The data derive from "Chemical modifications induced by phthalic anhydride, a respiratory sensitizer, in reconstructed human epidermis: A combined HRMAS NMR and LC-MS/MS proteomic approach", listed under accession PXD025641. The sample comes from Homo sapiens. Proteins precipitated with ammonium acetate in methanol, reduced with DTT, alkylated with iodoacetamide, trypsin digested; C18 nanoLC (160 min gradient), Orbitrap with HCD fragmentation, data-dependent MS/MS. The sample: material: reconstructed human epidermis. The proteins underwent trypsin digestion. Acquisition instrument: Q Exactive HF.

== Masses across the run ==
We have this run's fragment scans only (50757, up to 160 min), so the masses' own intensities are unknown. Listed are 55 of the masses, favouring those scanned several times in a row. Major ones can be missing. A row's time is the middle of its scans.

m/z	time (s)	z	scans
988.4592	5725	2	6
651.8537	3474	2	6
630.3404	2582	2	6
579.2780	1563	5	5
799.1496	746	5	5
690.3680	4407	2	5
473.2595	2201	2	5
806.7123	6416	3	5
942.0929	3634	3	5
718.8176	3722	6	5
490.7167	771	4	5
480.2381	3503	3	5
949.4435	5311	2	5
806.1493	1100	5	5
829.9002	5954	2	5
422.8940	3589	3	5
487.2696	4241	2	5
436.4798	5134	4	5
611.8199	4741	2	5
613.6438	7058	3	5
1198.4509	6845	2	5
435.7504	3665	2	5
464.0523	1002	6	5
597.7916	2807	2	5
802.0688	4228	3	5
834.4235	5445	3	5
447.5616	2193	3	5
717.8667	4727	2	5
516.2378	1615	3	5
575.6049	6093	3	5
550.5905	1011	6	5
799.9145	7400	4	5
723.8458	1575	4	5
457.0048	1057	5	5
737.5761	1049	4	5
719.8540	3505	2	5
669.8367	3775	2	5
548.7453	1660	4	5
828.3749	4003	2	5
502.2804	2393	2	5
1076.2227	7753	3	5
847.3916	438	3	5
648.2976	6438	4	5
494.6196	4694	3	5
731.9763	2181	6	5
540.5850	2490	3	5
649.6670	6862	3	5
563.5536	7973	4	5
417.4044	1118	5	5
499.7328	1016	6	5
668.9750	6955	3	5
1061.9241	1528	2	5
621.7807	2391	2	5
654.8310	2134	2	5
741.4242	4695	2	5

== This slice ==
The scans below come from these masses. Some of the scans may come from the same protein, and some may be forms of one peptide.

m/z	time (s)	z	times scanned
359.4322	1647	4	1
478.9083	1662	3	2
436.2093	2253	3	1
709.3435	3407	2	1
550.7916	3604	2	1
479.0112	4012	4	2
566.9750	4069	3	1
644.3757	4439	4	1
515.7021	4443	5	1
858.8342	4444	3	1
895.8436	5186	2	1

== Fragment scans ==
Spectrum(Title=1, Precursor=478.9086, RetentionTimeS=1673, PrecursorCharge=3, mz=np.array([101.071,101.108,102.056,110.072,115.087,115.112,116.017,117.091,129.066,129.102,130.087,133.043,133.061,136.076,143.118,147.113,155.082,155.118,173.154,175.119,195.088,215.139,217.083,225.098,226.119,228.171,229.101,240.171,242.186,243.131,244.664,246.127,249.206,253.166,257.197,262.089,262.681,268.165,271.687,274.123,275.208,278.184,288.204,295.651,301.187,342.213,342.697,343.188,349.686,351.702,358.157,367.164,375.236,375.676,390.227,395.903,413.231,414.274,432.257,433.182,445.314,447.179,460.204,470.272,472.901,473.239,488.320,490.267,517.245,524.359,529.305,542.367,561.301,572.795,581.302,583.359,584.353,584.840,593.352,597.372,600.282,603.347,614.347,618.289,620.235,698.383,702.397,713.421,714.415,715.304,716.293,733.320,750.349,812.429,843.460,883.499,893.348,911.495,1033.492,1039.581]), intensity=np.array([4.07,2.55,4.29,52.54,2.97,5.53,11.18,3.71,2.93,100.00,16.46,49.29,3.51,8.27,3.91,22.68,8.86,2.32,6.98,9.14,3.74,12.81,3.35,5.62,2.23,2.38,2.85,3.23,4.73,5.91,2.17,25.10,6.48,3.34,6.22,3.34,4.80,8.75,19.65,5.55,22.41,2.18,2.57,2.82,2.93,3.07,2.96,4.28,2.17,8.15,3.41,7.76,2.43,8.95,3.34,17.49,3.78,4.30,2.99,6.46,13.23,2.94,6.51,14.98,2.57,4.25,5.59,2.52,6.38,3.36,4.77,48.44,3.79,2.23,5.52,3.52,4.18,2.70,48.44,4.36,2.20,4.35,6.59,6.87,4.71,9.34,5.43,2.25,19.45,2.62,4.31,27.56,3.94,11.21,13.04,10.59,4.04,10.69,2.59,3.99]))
Sequence: C[Carbamidomethyl]LKDTDC[Carbamidomethyl]PGIKK (confident, 99%)
From: Elafin (PI3, P19957)
Assignments:
ion	m/z
y1 +K	147.113
y2 +K	275.208
y4 +GI	445.314
y5 +P	542.367
y5++	271.687
y6 +C[Carbamidomethyl]	702.397
y6++	351.702
y9 +DTD	1033.492
y10++ +K	581.302
b2 +C[Carbamidomethyl]L	274.123
b4 +KD	517.245
b5 +T	618.289
b6 +D	733.320
b6++	367.164
b7 +C[Carbamidomethyl]	893.348
b7++	447.179
y1-H2O	129.102
y1-NH3	130.087
y2-H2O	257.197
y6-NH3++	343.188
b5-H2O	600.282
b6-H2O	715.304
b6-NH3	716.293
b6-H2O++	358.157
a1	133.043
a2	246.127
prec-H2O+++	472.901
int PGI	268.165
int KDTD	460.204
imm(K)	101.108
prec-H2O+++ iso1	473.239

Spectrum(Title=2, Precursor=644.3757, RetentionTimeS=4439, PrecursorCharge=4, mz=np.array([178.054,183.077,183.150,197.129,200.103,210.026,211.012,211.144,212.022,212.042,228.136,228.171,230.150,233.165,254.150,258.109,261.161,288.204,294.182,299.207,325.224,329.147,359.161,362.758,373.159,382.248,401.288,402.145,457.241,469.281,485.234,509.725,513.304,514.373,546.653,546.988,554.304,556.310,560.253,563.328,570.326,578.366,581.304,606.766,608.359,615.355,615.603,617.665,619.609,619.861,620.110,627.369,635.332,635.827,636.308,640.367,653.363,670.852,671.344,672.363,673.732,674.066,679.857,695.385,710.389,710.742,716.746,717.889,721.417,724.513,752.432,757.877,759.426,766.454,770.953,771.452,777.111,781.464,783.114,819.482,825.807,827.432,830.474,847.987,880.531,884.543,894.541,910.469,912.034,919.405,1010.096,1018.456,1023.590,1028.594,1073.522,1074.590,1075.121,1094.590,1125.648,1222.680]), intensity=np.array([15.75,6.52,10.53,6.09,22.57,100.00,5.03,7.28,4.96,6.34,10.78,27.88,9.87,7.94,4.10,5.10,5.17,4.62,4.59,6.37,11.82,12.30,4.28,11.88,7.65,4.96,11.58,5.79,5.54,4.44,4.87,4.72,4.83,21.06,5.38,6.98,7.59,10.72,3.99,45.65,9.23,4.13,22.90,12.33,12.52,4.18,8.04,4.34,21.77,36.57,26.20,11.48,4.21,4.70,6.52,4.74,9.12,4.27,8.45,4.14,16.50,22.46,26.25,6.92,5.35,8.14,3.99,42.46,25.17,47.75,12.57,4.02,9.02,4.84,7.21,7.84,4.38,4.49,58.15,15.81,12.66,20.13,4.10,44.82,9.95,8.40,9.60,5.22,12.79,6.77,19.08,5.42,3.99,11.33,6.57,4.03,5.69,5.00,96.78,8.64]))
Sequence: VKAQEPVKGPVSTKPGSC[Carbamidomethyl]PIILIR (confident, 99%)
From: Elafin (PI3, P19957)
Assignments:
ion	m/z
y2 +IR	288.204
y3 +L	401.288
y4 +I	514.373
y6 +PI	724.513
y6++	362.758
y7 +C[Carbamidomethyl]	884.543
y9 +GS	1028.594
y10 +P	1125.648
y10++	563.328
y11++ +K	627.369
y13++ +ST	721.417
y14++ +V	770.953
y15++ +P	819.482
y15+++	546.653
y16++ +G	847.987
y17++ +K	912.034
y17+++	608.359
y19++ +PV	1010.096
y19+++	673.732
y20+++ +E	716.746
y22+++ +AQ	783.114
y23+++ +K	825.807
y23++++	619.609
b2 +VK	228.171
b3 +A	299.207
b5 +QE	556.310
b6 +P	653.363
b7 +V	752.432
b8 +K	880.531
b8+++	294.182
b9++ +G	469.281
b18+++	617.665
b2-NH3	211.144
int PV	197.129
int AQ	200.103
int TK	230.150
int GPV	254.150
int QE	258.109
int PVK	325.224
int AQE	329.147
int PVKG	382.248
int PGSC[Carbamidomethyl]	402.145
int KAQE	457.241
int PVSTK	513.304
int PVKGPV	578.366
y15+++ iso1	546.988
y23++++ iso1	619.861
y23++++ iso2	620.110
y19+++ iso1	674.066
y14++ iso1	771.452

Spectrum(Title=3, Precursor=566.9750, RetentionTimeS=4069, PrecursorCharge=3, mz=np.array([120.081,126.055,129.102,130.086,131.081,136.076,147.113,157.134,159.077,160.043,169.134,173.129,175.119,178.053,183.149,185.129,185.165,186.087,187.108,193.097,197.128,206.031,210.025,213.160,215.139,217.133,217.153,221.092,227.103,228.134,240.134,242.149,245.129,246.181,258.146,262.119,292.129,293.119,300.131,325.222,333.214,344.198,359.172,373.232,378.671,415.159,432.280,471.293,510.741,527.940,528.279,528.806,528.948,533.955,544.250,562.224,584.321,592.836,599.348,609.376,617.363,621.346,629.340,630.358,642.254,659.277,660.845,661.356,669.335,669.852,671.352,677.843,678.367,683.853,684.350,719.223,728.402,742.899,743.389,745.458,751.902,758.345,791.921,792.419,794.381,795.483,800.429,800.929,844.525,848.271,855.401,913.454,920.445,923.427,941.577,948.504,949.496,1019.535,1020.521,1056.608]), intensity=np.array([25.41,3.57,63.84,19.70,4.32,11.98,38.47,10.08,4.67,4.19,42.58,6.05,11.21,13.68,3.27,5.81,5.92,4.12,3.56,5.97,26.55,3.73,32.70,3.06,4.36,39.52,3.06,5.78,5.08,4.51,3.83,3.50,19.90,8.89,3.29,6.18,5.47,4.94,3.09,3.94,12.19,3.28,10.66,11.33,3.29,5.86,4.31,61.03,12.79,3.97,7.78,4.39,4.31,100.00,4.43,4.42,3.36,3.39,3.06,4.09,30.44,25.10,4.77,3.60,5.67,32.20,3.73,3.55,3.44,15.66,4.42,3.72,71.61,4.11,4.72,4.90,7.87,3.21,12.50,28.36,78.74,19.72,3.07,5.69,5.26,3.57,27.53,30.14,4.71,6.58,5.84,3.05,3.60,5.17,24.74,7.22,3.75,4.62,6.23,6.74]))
Sequence: VPFNGQDPVKGQVSVK (confident, 99%)
From: Elafin (PI3, P19957)
Assignments:
ion	m/z
y1 +K	147.113
y2 +V	246.181
y3 +S	333.214
y4 +V	432.280
y6 +GQ	617.363
y7 +K	745.458
y7++	373.232
y8 +V	844.525
y9 +P	941.577
y9++	471.293
y10 +D	1056.608
y10++	528.806
y11++ +Q	592.836
y12++ +G	621.346
y13++ +N	678.367
y14++ +F	751.902
y15++ +P	800.429
y15+++	533.955
b2 +VP	197.128
b3 +F	344.198
b7	758.345
b8 +P	855.401
b13++	683.853
y1-H2O	129.102
y1-NH3	130.086
y6-H2O	599.348
y11-NH3++	584.321
y13-NH3++	669.852
y14-H2O++	742.899
y14-NH3++	743.389
y15-NH3++	791.921
a2	169.134
int GQ	186.087
int VS	187.108
int PF-CO	217.133
int QV	228.134
int PF	245.129
int FN	262.119
int NGQ	300.131
int PVK	325.222
int PFN	359.172
int NGQD	415.159
int PFNGQ	544.250
int PVKGQV	609.376
int PFNGQD	659.277
imm(F)	120.081
b13++ iso1	684.350
y15-NH3++ iso1	792.419
y15++ iso1	800.929

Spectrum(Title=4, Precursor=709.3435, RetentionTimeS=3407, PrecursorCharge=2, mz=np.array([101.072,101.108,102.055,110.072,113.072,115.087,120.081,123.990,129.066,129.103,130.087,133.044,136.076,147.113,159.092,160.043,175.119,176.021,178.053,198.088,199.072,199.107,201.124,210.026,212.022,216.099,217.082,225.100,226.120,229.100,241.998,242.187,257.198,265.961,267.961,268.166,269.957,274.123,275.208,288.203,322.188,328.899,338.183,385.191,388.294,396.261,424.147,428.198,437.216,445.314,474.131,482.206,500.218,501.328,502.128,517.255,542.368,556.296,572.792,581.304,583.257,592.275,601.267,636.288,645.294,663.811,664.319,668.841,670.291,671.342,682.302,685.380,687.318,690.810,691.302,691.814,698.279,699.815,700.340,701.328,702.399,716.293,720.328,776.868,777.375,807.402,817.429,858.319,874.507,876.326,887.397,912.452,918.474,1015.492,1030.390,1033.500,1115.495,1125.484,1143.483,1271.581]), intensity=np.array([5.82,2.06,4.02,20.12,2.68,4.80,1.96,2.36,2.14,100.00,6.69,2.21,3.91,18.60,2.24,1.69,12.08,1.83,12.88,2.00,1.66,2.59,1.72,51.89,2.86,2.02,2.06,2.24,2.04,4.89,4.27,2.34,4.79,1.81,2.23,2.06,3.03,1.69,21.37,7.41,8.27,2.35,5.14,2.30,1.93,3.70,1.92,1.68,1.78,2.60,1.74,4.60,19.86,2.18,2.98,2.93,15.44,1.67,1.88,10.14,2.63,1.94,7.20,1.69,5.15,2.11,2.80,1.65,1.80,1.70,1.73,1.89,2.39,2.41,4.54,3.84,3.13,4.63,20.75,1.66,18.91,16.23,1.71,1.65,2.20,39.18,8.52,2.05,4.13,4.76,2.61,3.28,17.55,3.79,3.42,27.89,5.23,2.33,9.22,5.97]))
Relative to scan 1, this peptide measures about 17.03 Da lighter. Recurring here: that scan's y1, y2, y4, y5, y6, y9 and y10++. Shifted by that mass: that scan's b4 to 500.218, b5 to 601.267, b6 to 716.293, b7 to 876.326.
Sequence: C[Pyro-carbamidomethyl]LKDTDC[Carbamidomethyl]PGIKK (likely, 75%); alternatively something unlisted (unlikely, 25%)
From: Elafin (PI3, P19957), if the peptide is right
Assignments:
ion	m/z
y1 +K	147.113
y2 +K	275.208
y3 +I	388.294
y4 +G	445.314
y5 +P	542.368
y6 +C[Carbamidomethyl]	702.399
y7 +D	817.429
y8 +T	918.474
y9 +D	1033.500
y9++	517.255
y10++ +K	581.304
b3 +C[Pyro-carbamidomethyl]LK	385.191
b4 +D	500.218
b5 +T	601.267
b6 +D	716.293
b7 +C[Carbamidomethyl]	876.326
b9 +PG	1030.390
b10 +I	1143.483
b11 +K	1271.581
b11++	636.288
y1-H2O	129.103
y1-NH3	130.087
y2-H2O	257.198
y9-H2O	1015.492
y10-NH3++	572.792
b4-H2O	482.206
b5-H2O	583.257
b6-H2O	698.279
b7-H2O	858.319
b10-H2O	1125.484
a2	229.100
a10	1115.495
prec-H2O++	700.340
int PGI	268.166
int PGIK	396.261
int C[Carbamidomethyl]PGI	428.198
imm(K)	101.108
imm(C(cam))	133.044

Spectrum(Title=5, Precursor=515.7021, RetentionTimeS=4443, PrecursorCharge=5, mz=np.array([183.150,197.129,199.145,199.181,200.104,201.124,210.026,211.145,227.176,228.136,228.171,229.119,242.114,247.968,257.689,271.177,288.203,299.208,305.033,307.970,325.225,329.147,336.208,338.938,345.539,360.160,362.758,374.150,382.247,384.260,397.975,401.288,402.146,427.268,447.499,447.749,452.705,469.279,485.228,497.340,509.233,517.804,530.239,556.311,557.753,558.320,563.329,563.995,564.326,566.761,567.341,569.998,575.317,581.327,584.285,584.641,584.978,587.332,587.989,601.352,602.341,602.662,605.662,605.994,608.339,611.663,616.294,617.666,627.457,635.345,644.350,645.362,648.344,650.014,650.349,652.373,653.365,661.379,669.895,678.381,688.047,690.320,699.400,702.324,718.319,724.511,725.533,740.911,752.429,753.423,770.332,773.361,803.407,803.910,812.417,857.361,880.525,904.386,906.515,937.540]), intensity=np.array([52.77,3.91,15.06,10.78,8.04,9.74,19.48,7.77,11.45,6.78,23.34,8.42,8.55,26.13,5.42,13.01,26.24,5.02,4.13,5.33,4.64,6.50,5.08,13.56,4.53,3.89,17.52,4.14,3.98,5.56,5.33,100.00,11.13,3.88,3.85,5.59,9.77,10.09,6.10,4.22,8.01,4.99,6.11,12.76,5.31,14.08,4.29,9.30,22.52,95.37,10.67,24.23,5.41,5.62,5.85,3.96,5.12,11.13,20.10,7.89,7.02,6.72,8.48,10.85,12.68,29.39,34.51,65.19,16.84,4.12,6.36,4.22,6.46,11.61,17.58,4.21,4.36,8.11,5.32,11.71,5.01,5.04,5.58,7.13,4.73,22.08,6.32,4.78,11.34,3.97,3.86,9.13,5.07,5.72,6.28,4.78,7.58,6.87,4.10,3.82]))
Same neutral mass as scan 2, at another charge and at about the same time. The peaks in common include that scan's b8, b9++, b18+++, y2, y3, y6, y6++ and y10++.
Sequence: VKAQEPVKGPVSTKPGSC[Carbamidomethyl]PIILIR (confident, 99%)
From: Elafin (PI3, P19957)
Assignments:
ion	m/z
y2 +IR	288.203
y3 +L	401.288
y4++ +I	257.689
y5 +I	627.457
y6 +P	724.511
y6++	362.758
y10++	563.329
b2 +VK	228.171
b3 +A	299.208
b4 +Q	427.268
b5 +E	556.311
b6 +P	653.365
b7 +V	752.429
b8 +K	880.525
b9 +G	937.540
b9++	469.279
b10++ +P	517.804
b10+++	345.539
b11++ +V	567.341
b13++ +ST	661.379
b17+++	564.326
b18+++ +C[Carbamidomethyl]	617.666
b19+++ +P	650.014
y2-NH3	271.177
y3-NH3	384.260
y4-NH3	497.340
b2-NH3	211.145
b6-H2O	635.345
b12-NH3++	602.341
b13-H2O++	652.373
int PGS	242.114
int PVK	325.225
int AQE	329.147
int PVKG	382.247
int PGSC[Carbamidomethyl]	402.146
b19+++ iso1	650.349

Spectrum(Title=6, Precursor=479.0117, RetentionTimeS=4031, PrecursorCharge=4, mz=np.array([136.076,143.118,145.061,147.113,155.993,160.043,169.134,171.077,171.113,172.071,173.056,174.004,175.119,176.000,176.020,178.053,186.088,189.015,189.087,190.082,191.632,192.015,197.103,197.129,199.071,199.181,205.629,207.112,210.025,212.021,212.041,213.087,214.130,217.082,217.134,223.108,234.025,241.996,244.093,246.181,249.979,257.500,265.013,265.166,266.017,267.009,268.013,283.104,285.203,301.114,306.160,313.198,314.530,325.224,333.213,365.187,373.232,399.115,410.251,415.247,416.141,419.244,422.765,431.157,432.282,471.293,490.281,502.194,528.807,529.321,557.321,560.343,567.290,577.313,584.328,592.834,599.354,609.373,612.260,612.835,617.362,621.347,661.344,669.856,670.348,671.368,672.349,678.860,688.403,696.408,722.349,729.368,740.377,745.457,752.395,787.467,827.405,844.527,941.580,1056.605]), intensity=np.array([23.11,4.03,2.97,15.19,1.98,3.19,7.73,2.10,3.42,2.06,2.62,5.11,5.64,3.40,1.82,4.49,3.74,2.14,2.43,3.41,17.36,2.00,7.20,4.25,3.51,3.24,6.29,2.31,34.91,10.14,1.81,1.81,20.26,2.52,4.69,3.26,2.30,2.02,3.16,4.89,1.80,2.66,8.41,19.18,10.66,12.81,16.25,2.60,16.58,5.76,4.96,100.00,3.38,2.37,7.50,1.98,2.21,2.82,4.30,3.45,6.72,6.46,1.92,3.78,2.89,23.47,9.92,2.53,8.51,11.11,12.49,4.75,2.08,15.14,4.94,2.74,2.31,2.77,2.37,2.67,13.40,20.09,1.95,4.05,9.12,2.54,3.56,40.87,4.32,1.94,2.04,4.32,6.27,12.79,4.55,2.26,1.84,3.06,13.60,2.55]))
Against scan 3, this peptide measures about 214.11 Da heavier. Recurring here: that scan's y7++, y8, y9, y9++, y10, y10++, y11++ and y12++.
Sequence: GRVPFN[Deamidated]GQDPVKGQVSVK (confident, 99%)
From: Elafin (PI3, P19957)
Assignments:
ion	m/z
y1 +K	147.113
y2 +V	246.181
y3 +S	333.213
y4 +V	432.282
y5 +Q	560.343
y6 +G	617.362
y7 +K	745.457
y7++	373.232
y8 +V	844.527
y8++	422.765
y9 +P	941.580
y9++	471.293
y9+++	314.530
y10 +D	1056.605
y10++	528.807
y11++ +Q	592.834
y12++ +G	621.347
y13++ +N[Deamidated]	678.860
y14++ +F	752.395
b2 +GR	214.130
b3 +V	313.198
b4 +P	410.251
b4++	205.629
b5 +F	557.321
b6 +N[Deamidated]	672.349
b7 +G	729.368
b7++	365.187
y6-H2O	599.354
y11-NH3++	584.328
y12-NH3++	612.835
y13-H2O++	669.856
y13-NH3++	670.348
b2-NH3	197.103
a3	285.203
a5	529.321
int N[Deamidated]G-CO	145.061
int VP-CO	169.134
int N[Deamidated]G	173.056
int GQ	186.088
int VP	197.129
int DP	213.087
int QD	244.093
int N[Deamidated]GQ	301.114
int PVK	325.224
int N[Deamidated]GQD	416.141
int PVKGQV	609.373

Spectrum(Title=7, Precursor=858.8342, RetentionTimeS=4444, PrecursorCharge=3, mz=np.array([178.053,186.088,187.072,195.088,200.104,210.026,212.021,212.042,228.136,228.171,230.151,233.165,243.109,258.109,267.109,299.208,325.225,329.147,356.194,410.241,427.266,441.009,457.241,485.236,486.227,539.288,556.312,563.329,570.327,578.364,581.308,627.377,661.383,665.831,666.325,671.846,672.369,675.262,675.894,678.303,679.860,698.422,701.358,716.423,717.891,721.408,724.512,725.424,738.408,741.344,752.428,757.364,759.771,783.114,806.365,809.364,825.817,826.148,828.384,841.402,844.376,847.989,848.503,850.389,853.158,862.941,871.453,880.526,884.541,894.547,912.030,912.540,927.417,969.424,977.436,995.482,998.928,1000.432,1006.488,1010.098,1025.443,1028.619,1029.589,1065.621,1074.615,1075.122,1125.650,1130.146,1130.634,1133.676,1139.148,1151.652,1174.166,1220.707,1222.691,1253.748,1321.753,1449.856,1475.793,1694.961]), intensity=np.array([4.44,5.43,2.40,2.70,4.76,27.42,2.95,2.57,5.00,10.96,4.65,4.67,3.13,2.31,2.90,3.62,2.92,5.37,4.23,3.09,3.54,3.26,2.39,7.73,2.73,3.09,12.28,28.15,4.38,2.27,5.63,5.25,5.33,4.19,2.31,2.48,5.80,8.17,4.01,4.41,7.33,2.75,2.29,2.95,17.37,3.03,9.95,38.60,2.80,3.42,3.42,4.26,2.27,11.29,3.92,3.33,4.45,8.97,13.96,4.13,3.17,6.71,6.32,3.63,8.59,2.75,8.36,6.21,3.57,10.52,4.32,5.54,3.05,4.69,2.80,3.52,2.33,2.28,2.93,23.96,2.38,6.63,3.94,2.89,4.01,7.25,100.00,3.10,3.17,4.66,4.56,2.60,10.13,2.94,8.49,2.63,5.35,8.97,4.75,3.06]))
Same neutral mass as scan 5, in a different charge state and at about the same time. Shared peaks include that scan's b3, b4, b5, b7, b8, b13++, y6 and y10++.
Sequence: VKAQEPVKGPVSTKPGSC[Carbamidomethyl]PIILIR (confident, 99%)
From: Elafin (PI3, P19957)
Assignments:
ion	m/z
y6	724.512
y7 +C[Carbamidomethyl]	884.541
y10 +PGS	1125.650
y10++	563.329
y11 +K	1253.748
y11++	627.377
y13++ +ST	721.408
y16 +GPV	1694.961
y16++	847.989
y17++ +K	912.030
y19++ +PV	1010.098
y20++ +E	1074.615
y22++ +AQ	1174.166
y22+++	783.114
y23+++ +K	825.817
b2 +VK	228.171
b3 +A	299.208
b4 +Q	427.266
b5 +E	556.312
b7 +PV	752.428
b8 +K	880.526
b11 +GPV	1133.676
b12 +S	1220.707
b13 +T	1321.753
b13++	661.383
b14 +K	1449.856
b14++	725.424
y20-H2O++	1065.621
y21-NH3++	1130.146
b4-NH3	410.241
b5-NH3	539.288
b14-H2O++	716.423
prec-NH3+++	853.158
int AQ	200.104
int TK	230.151
int QE	258.109
int PVK	325.225
int AQE	329.147
int KAQE	457.241
int PVKGPV	578.364
y23+++ iso1	826.148
y17++ iso1	912.540
y20++ iso1	1075.122

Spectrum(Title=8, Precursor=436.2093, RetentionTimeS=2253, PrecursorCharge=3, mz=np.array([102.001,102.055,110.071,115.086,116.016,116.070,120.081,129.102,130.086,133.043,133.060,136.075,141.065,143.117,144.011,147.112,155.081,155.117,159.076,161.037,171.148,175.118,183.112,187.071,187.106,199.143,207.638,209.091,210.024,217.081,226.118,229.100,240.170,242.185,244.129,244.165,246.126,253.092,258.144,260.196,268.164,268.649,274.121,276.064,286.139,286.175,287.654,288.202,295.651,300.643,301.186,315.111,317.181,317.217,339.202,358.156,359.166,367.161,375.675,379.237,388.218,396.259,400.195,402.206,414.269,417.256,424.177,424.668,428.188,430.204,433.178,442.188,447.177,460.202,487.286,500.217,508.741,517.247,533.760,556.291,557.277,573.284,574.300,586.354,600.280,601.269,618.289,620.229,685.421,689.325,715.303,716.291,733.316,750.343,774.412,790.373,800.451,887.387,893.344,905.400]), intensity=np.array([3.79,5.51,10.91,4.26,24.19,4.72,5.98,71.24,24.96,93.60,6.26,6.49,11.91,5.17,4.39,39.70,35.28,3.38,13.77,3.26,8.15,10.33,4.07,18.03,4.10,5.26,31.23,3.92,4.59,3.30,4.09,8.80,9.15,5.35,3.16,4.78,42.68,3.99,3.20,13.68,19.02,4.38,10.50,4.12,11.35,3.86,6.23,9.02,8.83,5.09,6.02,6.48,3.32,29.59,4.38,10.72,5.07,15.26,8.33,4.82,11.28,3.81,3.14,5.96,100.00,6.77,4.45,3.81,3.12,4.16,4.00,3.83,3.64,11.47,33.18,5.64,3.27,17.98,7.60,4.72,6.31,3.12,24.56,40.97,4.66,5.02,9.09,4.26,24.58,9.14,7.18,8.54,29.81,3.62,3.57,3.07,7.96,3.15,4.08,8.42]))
Relative to scan 1, the neutral mass is about 128.10 Da lighter. Shared peaks include scan 1's b2, b4, b5, b6, b6++, b7, b7++ and y1. Moved by the same mass, divided by the ion's charge: scan 1's y4 to 317.217 (y3 here), y5 to 414.269 (y4 here), y5++ to 207.638 (y4++ here), y6 to 574.300 (y5 here), y6++ to 287.654 (y5++ here).
Sequence: C[Carbamidomethyl]LKDTDC[Carbamidomethyl]PGIK (confident, 99%)
From: Elafin (PI3, P19957)
Assignments:
ion	m/z
y1 +K	147.112
y2 +I	260.196
y3 +G	317.217
y4 +P	414.269
y4++	207.638
y5 +C[Carbamidomethyl]	574.300
y5++	287.654
y6 +D	689.325
y7 +T	790.373
y8 +D	905.400
b2 +C[Carbamidomethyl]L	274.121
b4 +KD	517.247
b5 +T	618.289
b6 +D	733.316
b6++	367.161
b7 +C[Carbamidomethyl]	893.344
b7++	447.177
y1-H2O	129.102
y1-NH3	130.086
y2-H2O	242.185
y4-H2O	396.259
y5-NH3	557.277
y8-H2O	887.387
y9-NH3++	508.741
b4-NH3	500.217
b5-H2O	600.280
b5-H2O++	300.643
b6-H2O	715.303
b6-NH3	716.291
b6-H2O++	358.156
a1	133.043
a2	246.126
prec-H2O+++	430.204
int PG	155.081
int DT	217.081
int KD	244.129
int PGI	268.164
int DC[Carbamidomethyl]	276.064
int C[Carbamidomethyl]PG	315.111
int KDTD	460.202

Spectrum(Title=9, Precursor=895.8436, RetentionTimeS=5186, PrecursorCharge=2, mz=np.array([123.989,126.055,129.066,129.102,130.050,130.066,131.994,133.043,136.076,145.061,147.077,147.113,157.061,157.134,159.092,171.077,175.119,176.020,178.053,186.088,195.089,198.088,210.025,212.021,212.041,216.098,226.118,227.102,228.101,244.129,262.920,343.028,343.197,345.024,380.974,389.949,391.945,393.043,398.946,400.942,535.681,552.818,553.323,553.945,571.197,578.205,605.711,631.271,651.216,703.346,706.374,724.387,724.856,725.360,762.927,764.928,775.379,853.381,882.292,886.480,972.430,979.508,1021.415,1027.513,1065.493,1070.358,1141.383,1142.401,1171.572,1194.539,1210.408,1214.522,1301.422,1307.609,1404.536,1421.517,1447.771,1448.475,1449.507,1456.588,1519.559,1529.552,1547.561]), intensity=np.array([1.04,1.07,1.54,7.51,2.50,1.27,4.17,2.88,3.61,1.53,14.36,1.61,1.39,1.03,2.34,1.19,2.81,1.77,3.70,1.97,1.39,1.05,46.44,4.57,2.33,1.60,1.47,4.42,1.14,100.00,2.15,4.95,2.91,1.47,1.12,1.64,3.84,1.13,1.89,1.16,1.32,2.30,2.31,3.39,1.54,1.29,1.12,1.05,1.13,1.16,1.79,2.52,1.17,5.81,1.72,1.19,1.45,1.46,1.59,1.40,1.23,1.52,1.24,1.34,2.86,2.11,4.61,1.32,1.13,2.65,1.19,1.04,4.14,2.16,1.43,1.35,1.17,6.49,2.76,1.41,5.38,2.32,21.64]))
Sequence: KC[Carbamidomethyl]C[Carbamidomethyl]EGSC[Carbamidomethyl]GMAC[Carbamidomethyl]FVPQ (confident, 99%)
From: Elafin (PI3, P19957)
Assignments:
ion	m/z
y1 +Q	147.077
y2 +P	244.129
y3 +V	343.197
b4	578.205
b7 +GSC[Carbamidomethyl]	882.292
b9 +GM	1070.358
b9++	535.681
b10 +A	1141.383
b10++	571.197
b11 +C[Carbamidomethyl]	1301.422
b11++	651.216
b12 +F	1448.475
b13 +V	1547.561
y1-H2O	129.066
y1-NH3	130.050
y2-H2O	226.118
y2-NH3	227.102
b13-H2O	1529.552
a13	1519.559
int GS	145.061
imm(C(cam))	133.043

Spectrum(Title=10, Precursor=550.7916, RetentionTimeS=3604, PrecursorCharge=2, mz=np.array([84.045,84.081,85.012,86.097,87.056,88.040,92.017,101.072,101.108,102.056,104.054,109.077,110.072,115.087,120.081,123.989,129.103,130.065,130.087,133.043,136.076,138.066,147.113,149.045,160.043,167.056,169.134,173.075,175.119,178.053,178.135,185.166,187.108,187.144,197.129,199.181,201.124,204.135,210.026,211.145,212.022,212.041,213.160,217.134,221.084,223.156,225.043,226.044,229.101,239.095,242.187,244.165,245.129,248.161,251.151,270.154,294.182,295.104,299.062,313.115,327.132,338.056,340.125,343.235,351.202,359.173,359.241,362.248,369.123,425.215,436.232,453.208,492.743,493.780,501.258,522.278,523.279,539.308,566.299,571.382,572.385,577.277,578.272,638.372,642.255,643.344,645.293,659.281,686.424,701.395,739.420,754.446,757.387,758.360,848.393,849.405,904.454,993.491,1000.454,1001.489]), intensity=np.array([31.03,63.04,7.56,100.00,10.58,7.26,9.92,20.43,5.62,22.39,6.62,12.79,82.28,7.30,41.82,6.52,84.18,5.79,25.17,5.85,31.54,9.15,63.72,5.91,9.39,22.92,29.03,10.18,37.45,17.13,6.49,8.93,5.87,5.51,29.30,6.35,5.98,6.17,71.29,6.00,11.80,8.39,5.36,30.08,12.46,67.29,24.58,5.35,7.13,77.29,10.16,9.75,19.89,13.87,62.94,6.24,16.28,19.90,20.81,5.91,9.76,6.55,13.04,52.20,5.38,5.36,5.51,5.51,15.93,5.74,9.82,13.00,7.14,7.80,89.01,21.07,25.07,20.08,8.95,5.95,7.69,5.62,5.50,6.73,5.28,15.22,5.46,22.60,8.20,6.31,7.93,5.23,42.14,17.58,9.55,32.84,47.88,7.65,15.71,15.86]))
Against scan 3, the neutral mass is about 598.33 Da lighter. Shared peaks include scan 3's b2 and y1. Moved by the same mass, divided by the ion's charge: that scan's y9 to 343.235 (y3 here), y15++ to 501.258 (y9++ here).
Sequence: VPFNGQDPVK (confident, 99%)
From: Elafin (PI3, P19957)
Assignments:
ion	m/z
y1 +K	147.113
y3 +PV	343.235
y6 +GQD	643.344
y7 +N	757.387
y8 +F	904.454
y9++ +P	501.258
b2 +VP	197.129
y1-H2O	129.103
y1-NH3	130.087
y9-NH3++	492.743
a2	169.134
int PFN	359.173
int PFNGQD	659.281
imm(Q-NH3)	84.045
imm(K-NH3)	84.081
imm(N)	87.056
imm(D)	88.040
imm(Q)	101.072
imm(K)	101.108
imm(F)	120.081

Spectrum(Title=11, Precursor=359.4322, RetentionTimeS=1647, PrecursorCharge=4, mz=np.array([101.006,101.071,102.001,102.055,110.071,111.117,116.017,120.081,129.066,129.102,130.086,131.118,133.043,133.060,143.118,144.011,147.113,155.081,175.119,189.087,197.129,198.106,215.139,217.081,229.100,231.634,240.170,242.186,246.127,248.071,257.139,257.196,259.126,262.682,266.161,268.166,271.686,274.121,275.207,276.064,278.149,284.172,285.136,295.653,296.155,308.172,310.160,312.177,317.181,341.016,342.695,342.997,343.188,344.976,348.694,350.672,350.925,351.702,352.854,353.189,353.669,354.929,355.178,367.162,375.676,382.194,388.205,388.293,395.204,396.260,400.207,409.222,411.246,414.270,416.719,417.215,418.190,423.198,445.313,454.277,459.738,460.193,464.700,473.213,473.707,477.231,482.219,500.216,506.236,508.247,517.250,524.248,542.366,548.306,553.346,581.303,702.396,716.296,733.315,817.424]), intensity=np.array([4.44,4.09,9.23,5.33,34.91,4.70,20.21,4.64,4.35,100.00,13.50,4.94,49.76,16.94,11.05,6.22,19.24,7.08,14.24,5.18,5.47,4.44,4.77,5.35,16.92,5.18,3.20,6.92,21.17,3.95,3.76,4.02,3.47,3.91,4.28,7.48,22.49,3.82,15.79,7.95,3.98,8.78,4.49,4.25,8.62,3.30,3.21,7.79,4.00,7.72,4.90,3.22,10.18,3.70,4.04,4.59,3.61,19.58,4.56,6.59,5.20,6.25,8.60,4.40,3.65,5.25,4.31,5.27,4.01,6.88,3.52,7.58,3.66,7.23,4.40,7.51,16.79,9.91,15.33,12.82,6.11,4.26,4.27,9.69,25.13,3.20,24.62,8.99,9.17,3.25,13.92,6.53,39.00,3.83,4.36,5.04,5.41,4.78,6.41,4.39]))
The same neutral mass as scan 1, in a different charge state and at about the same time. Shared peaks include that scan's y1, y2, y4, y5, y5++, y6, y6++ and y10++.
Sequence: C[Carbamidomethyl]LKDTDC[Carbamidomethyl]PGIKK (confident, 99%)
From: Elafin (PI3, P19957)
Assignments:
ion	m/z
y1 +K	147.113
y2 +K	275.207
y3 +I	388.293
y4 +G	445.313
y5 +P	542.366
y5++	271.686
y6 +C[Carbamidomethyl]	702.396
y6++	351.702
y7 +D	817.424
y8++ +T	459.738
y10++ +KD	581.303
b2 +C[Carbamidomethyl]L	274.121
b4++ +KD	259.126
b6 +TD	733.315
b6++	367.162
y1-H2O	129.102
y1-NH3	130.086
y2-H2O	257.196
y6-NH3++	343.188
y7-H2O++	400.207
y9-H2O++	508.247
b4-NH3	500.216
b6-NH3	716.296
a1	133.043
a2	246.127
prec-H2O++++	354.929
prec-NH3++++	355.178
int PGI	268.166
int PGIK	396.260
Probable co-eluting peptide: HDGITVAVHK (3+), giving y2 284.172, b4 423.198, y4 454.277, b5 524.248, y5 553.346

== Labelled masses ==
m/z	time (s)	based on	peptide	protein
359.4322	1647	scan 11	C[Carbamidomethyl]LKDTDC[Carbamidomethyl]PGIKK	PI3
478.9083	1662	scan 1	C[Carbamidomethyl]LKDTDC[Carbamidomethyl]PGIKK	PI3
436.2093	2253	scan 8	C[Carbamidomethyl]LKDTDC[Carbamidomethyl]PGIK	PI3
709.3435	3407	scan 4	C[Pyro-carbamidomethyl]LKDTDC[Carbamidomethyl]PGIKK (uncertain)	PI3, if the peptide is right
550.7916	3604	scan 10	VPFNGQDPVK	PI3
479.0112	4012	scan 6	GRVPFN[Deamidated]GQDPVKGQVSVK	PI3
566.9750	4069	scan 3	VPFNGQDPVKGQVSVK	PI3
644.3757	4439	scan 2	VKAQEPVKGPVSTKPGSC[Carbamidomethyl]PIILIR	PI3
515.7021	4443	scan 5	VKAQEPVKGPVSTKPGSC[Carbamidomethyl]PIILIR	PI3
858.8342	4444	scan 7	VKAQEPVKGPVSTKPGSC[Carbamidomethyl]PIILIR	PI3
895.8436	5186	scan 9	KC[Carbamidomethyl]C[Carbamidomethyl]EGSC[Carbamidomethyl]GMAC[Carbamidomethyl]FVPQ	PI3

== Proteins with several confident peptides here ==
- Scans 1, 2, 3, 5, 6, 7, 8, 9, 10 and 11: 7 peptides of Elafin (PI3, P19957). These scans cover residues 37-54, 59-82 and 92-117 of its 117 residues. Scan 4 may belong here too.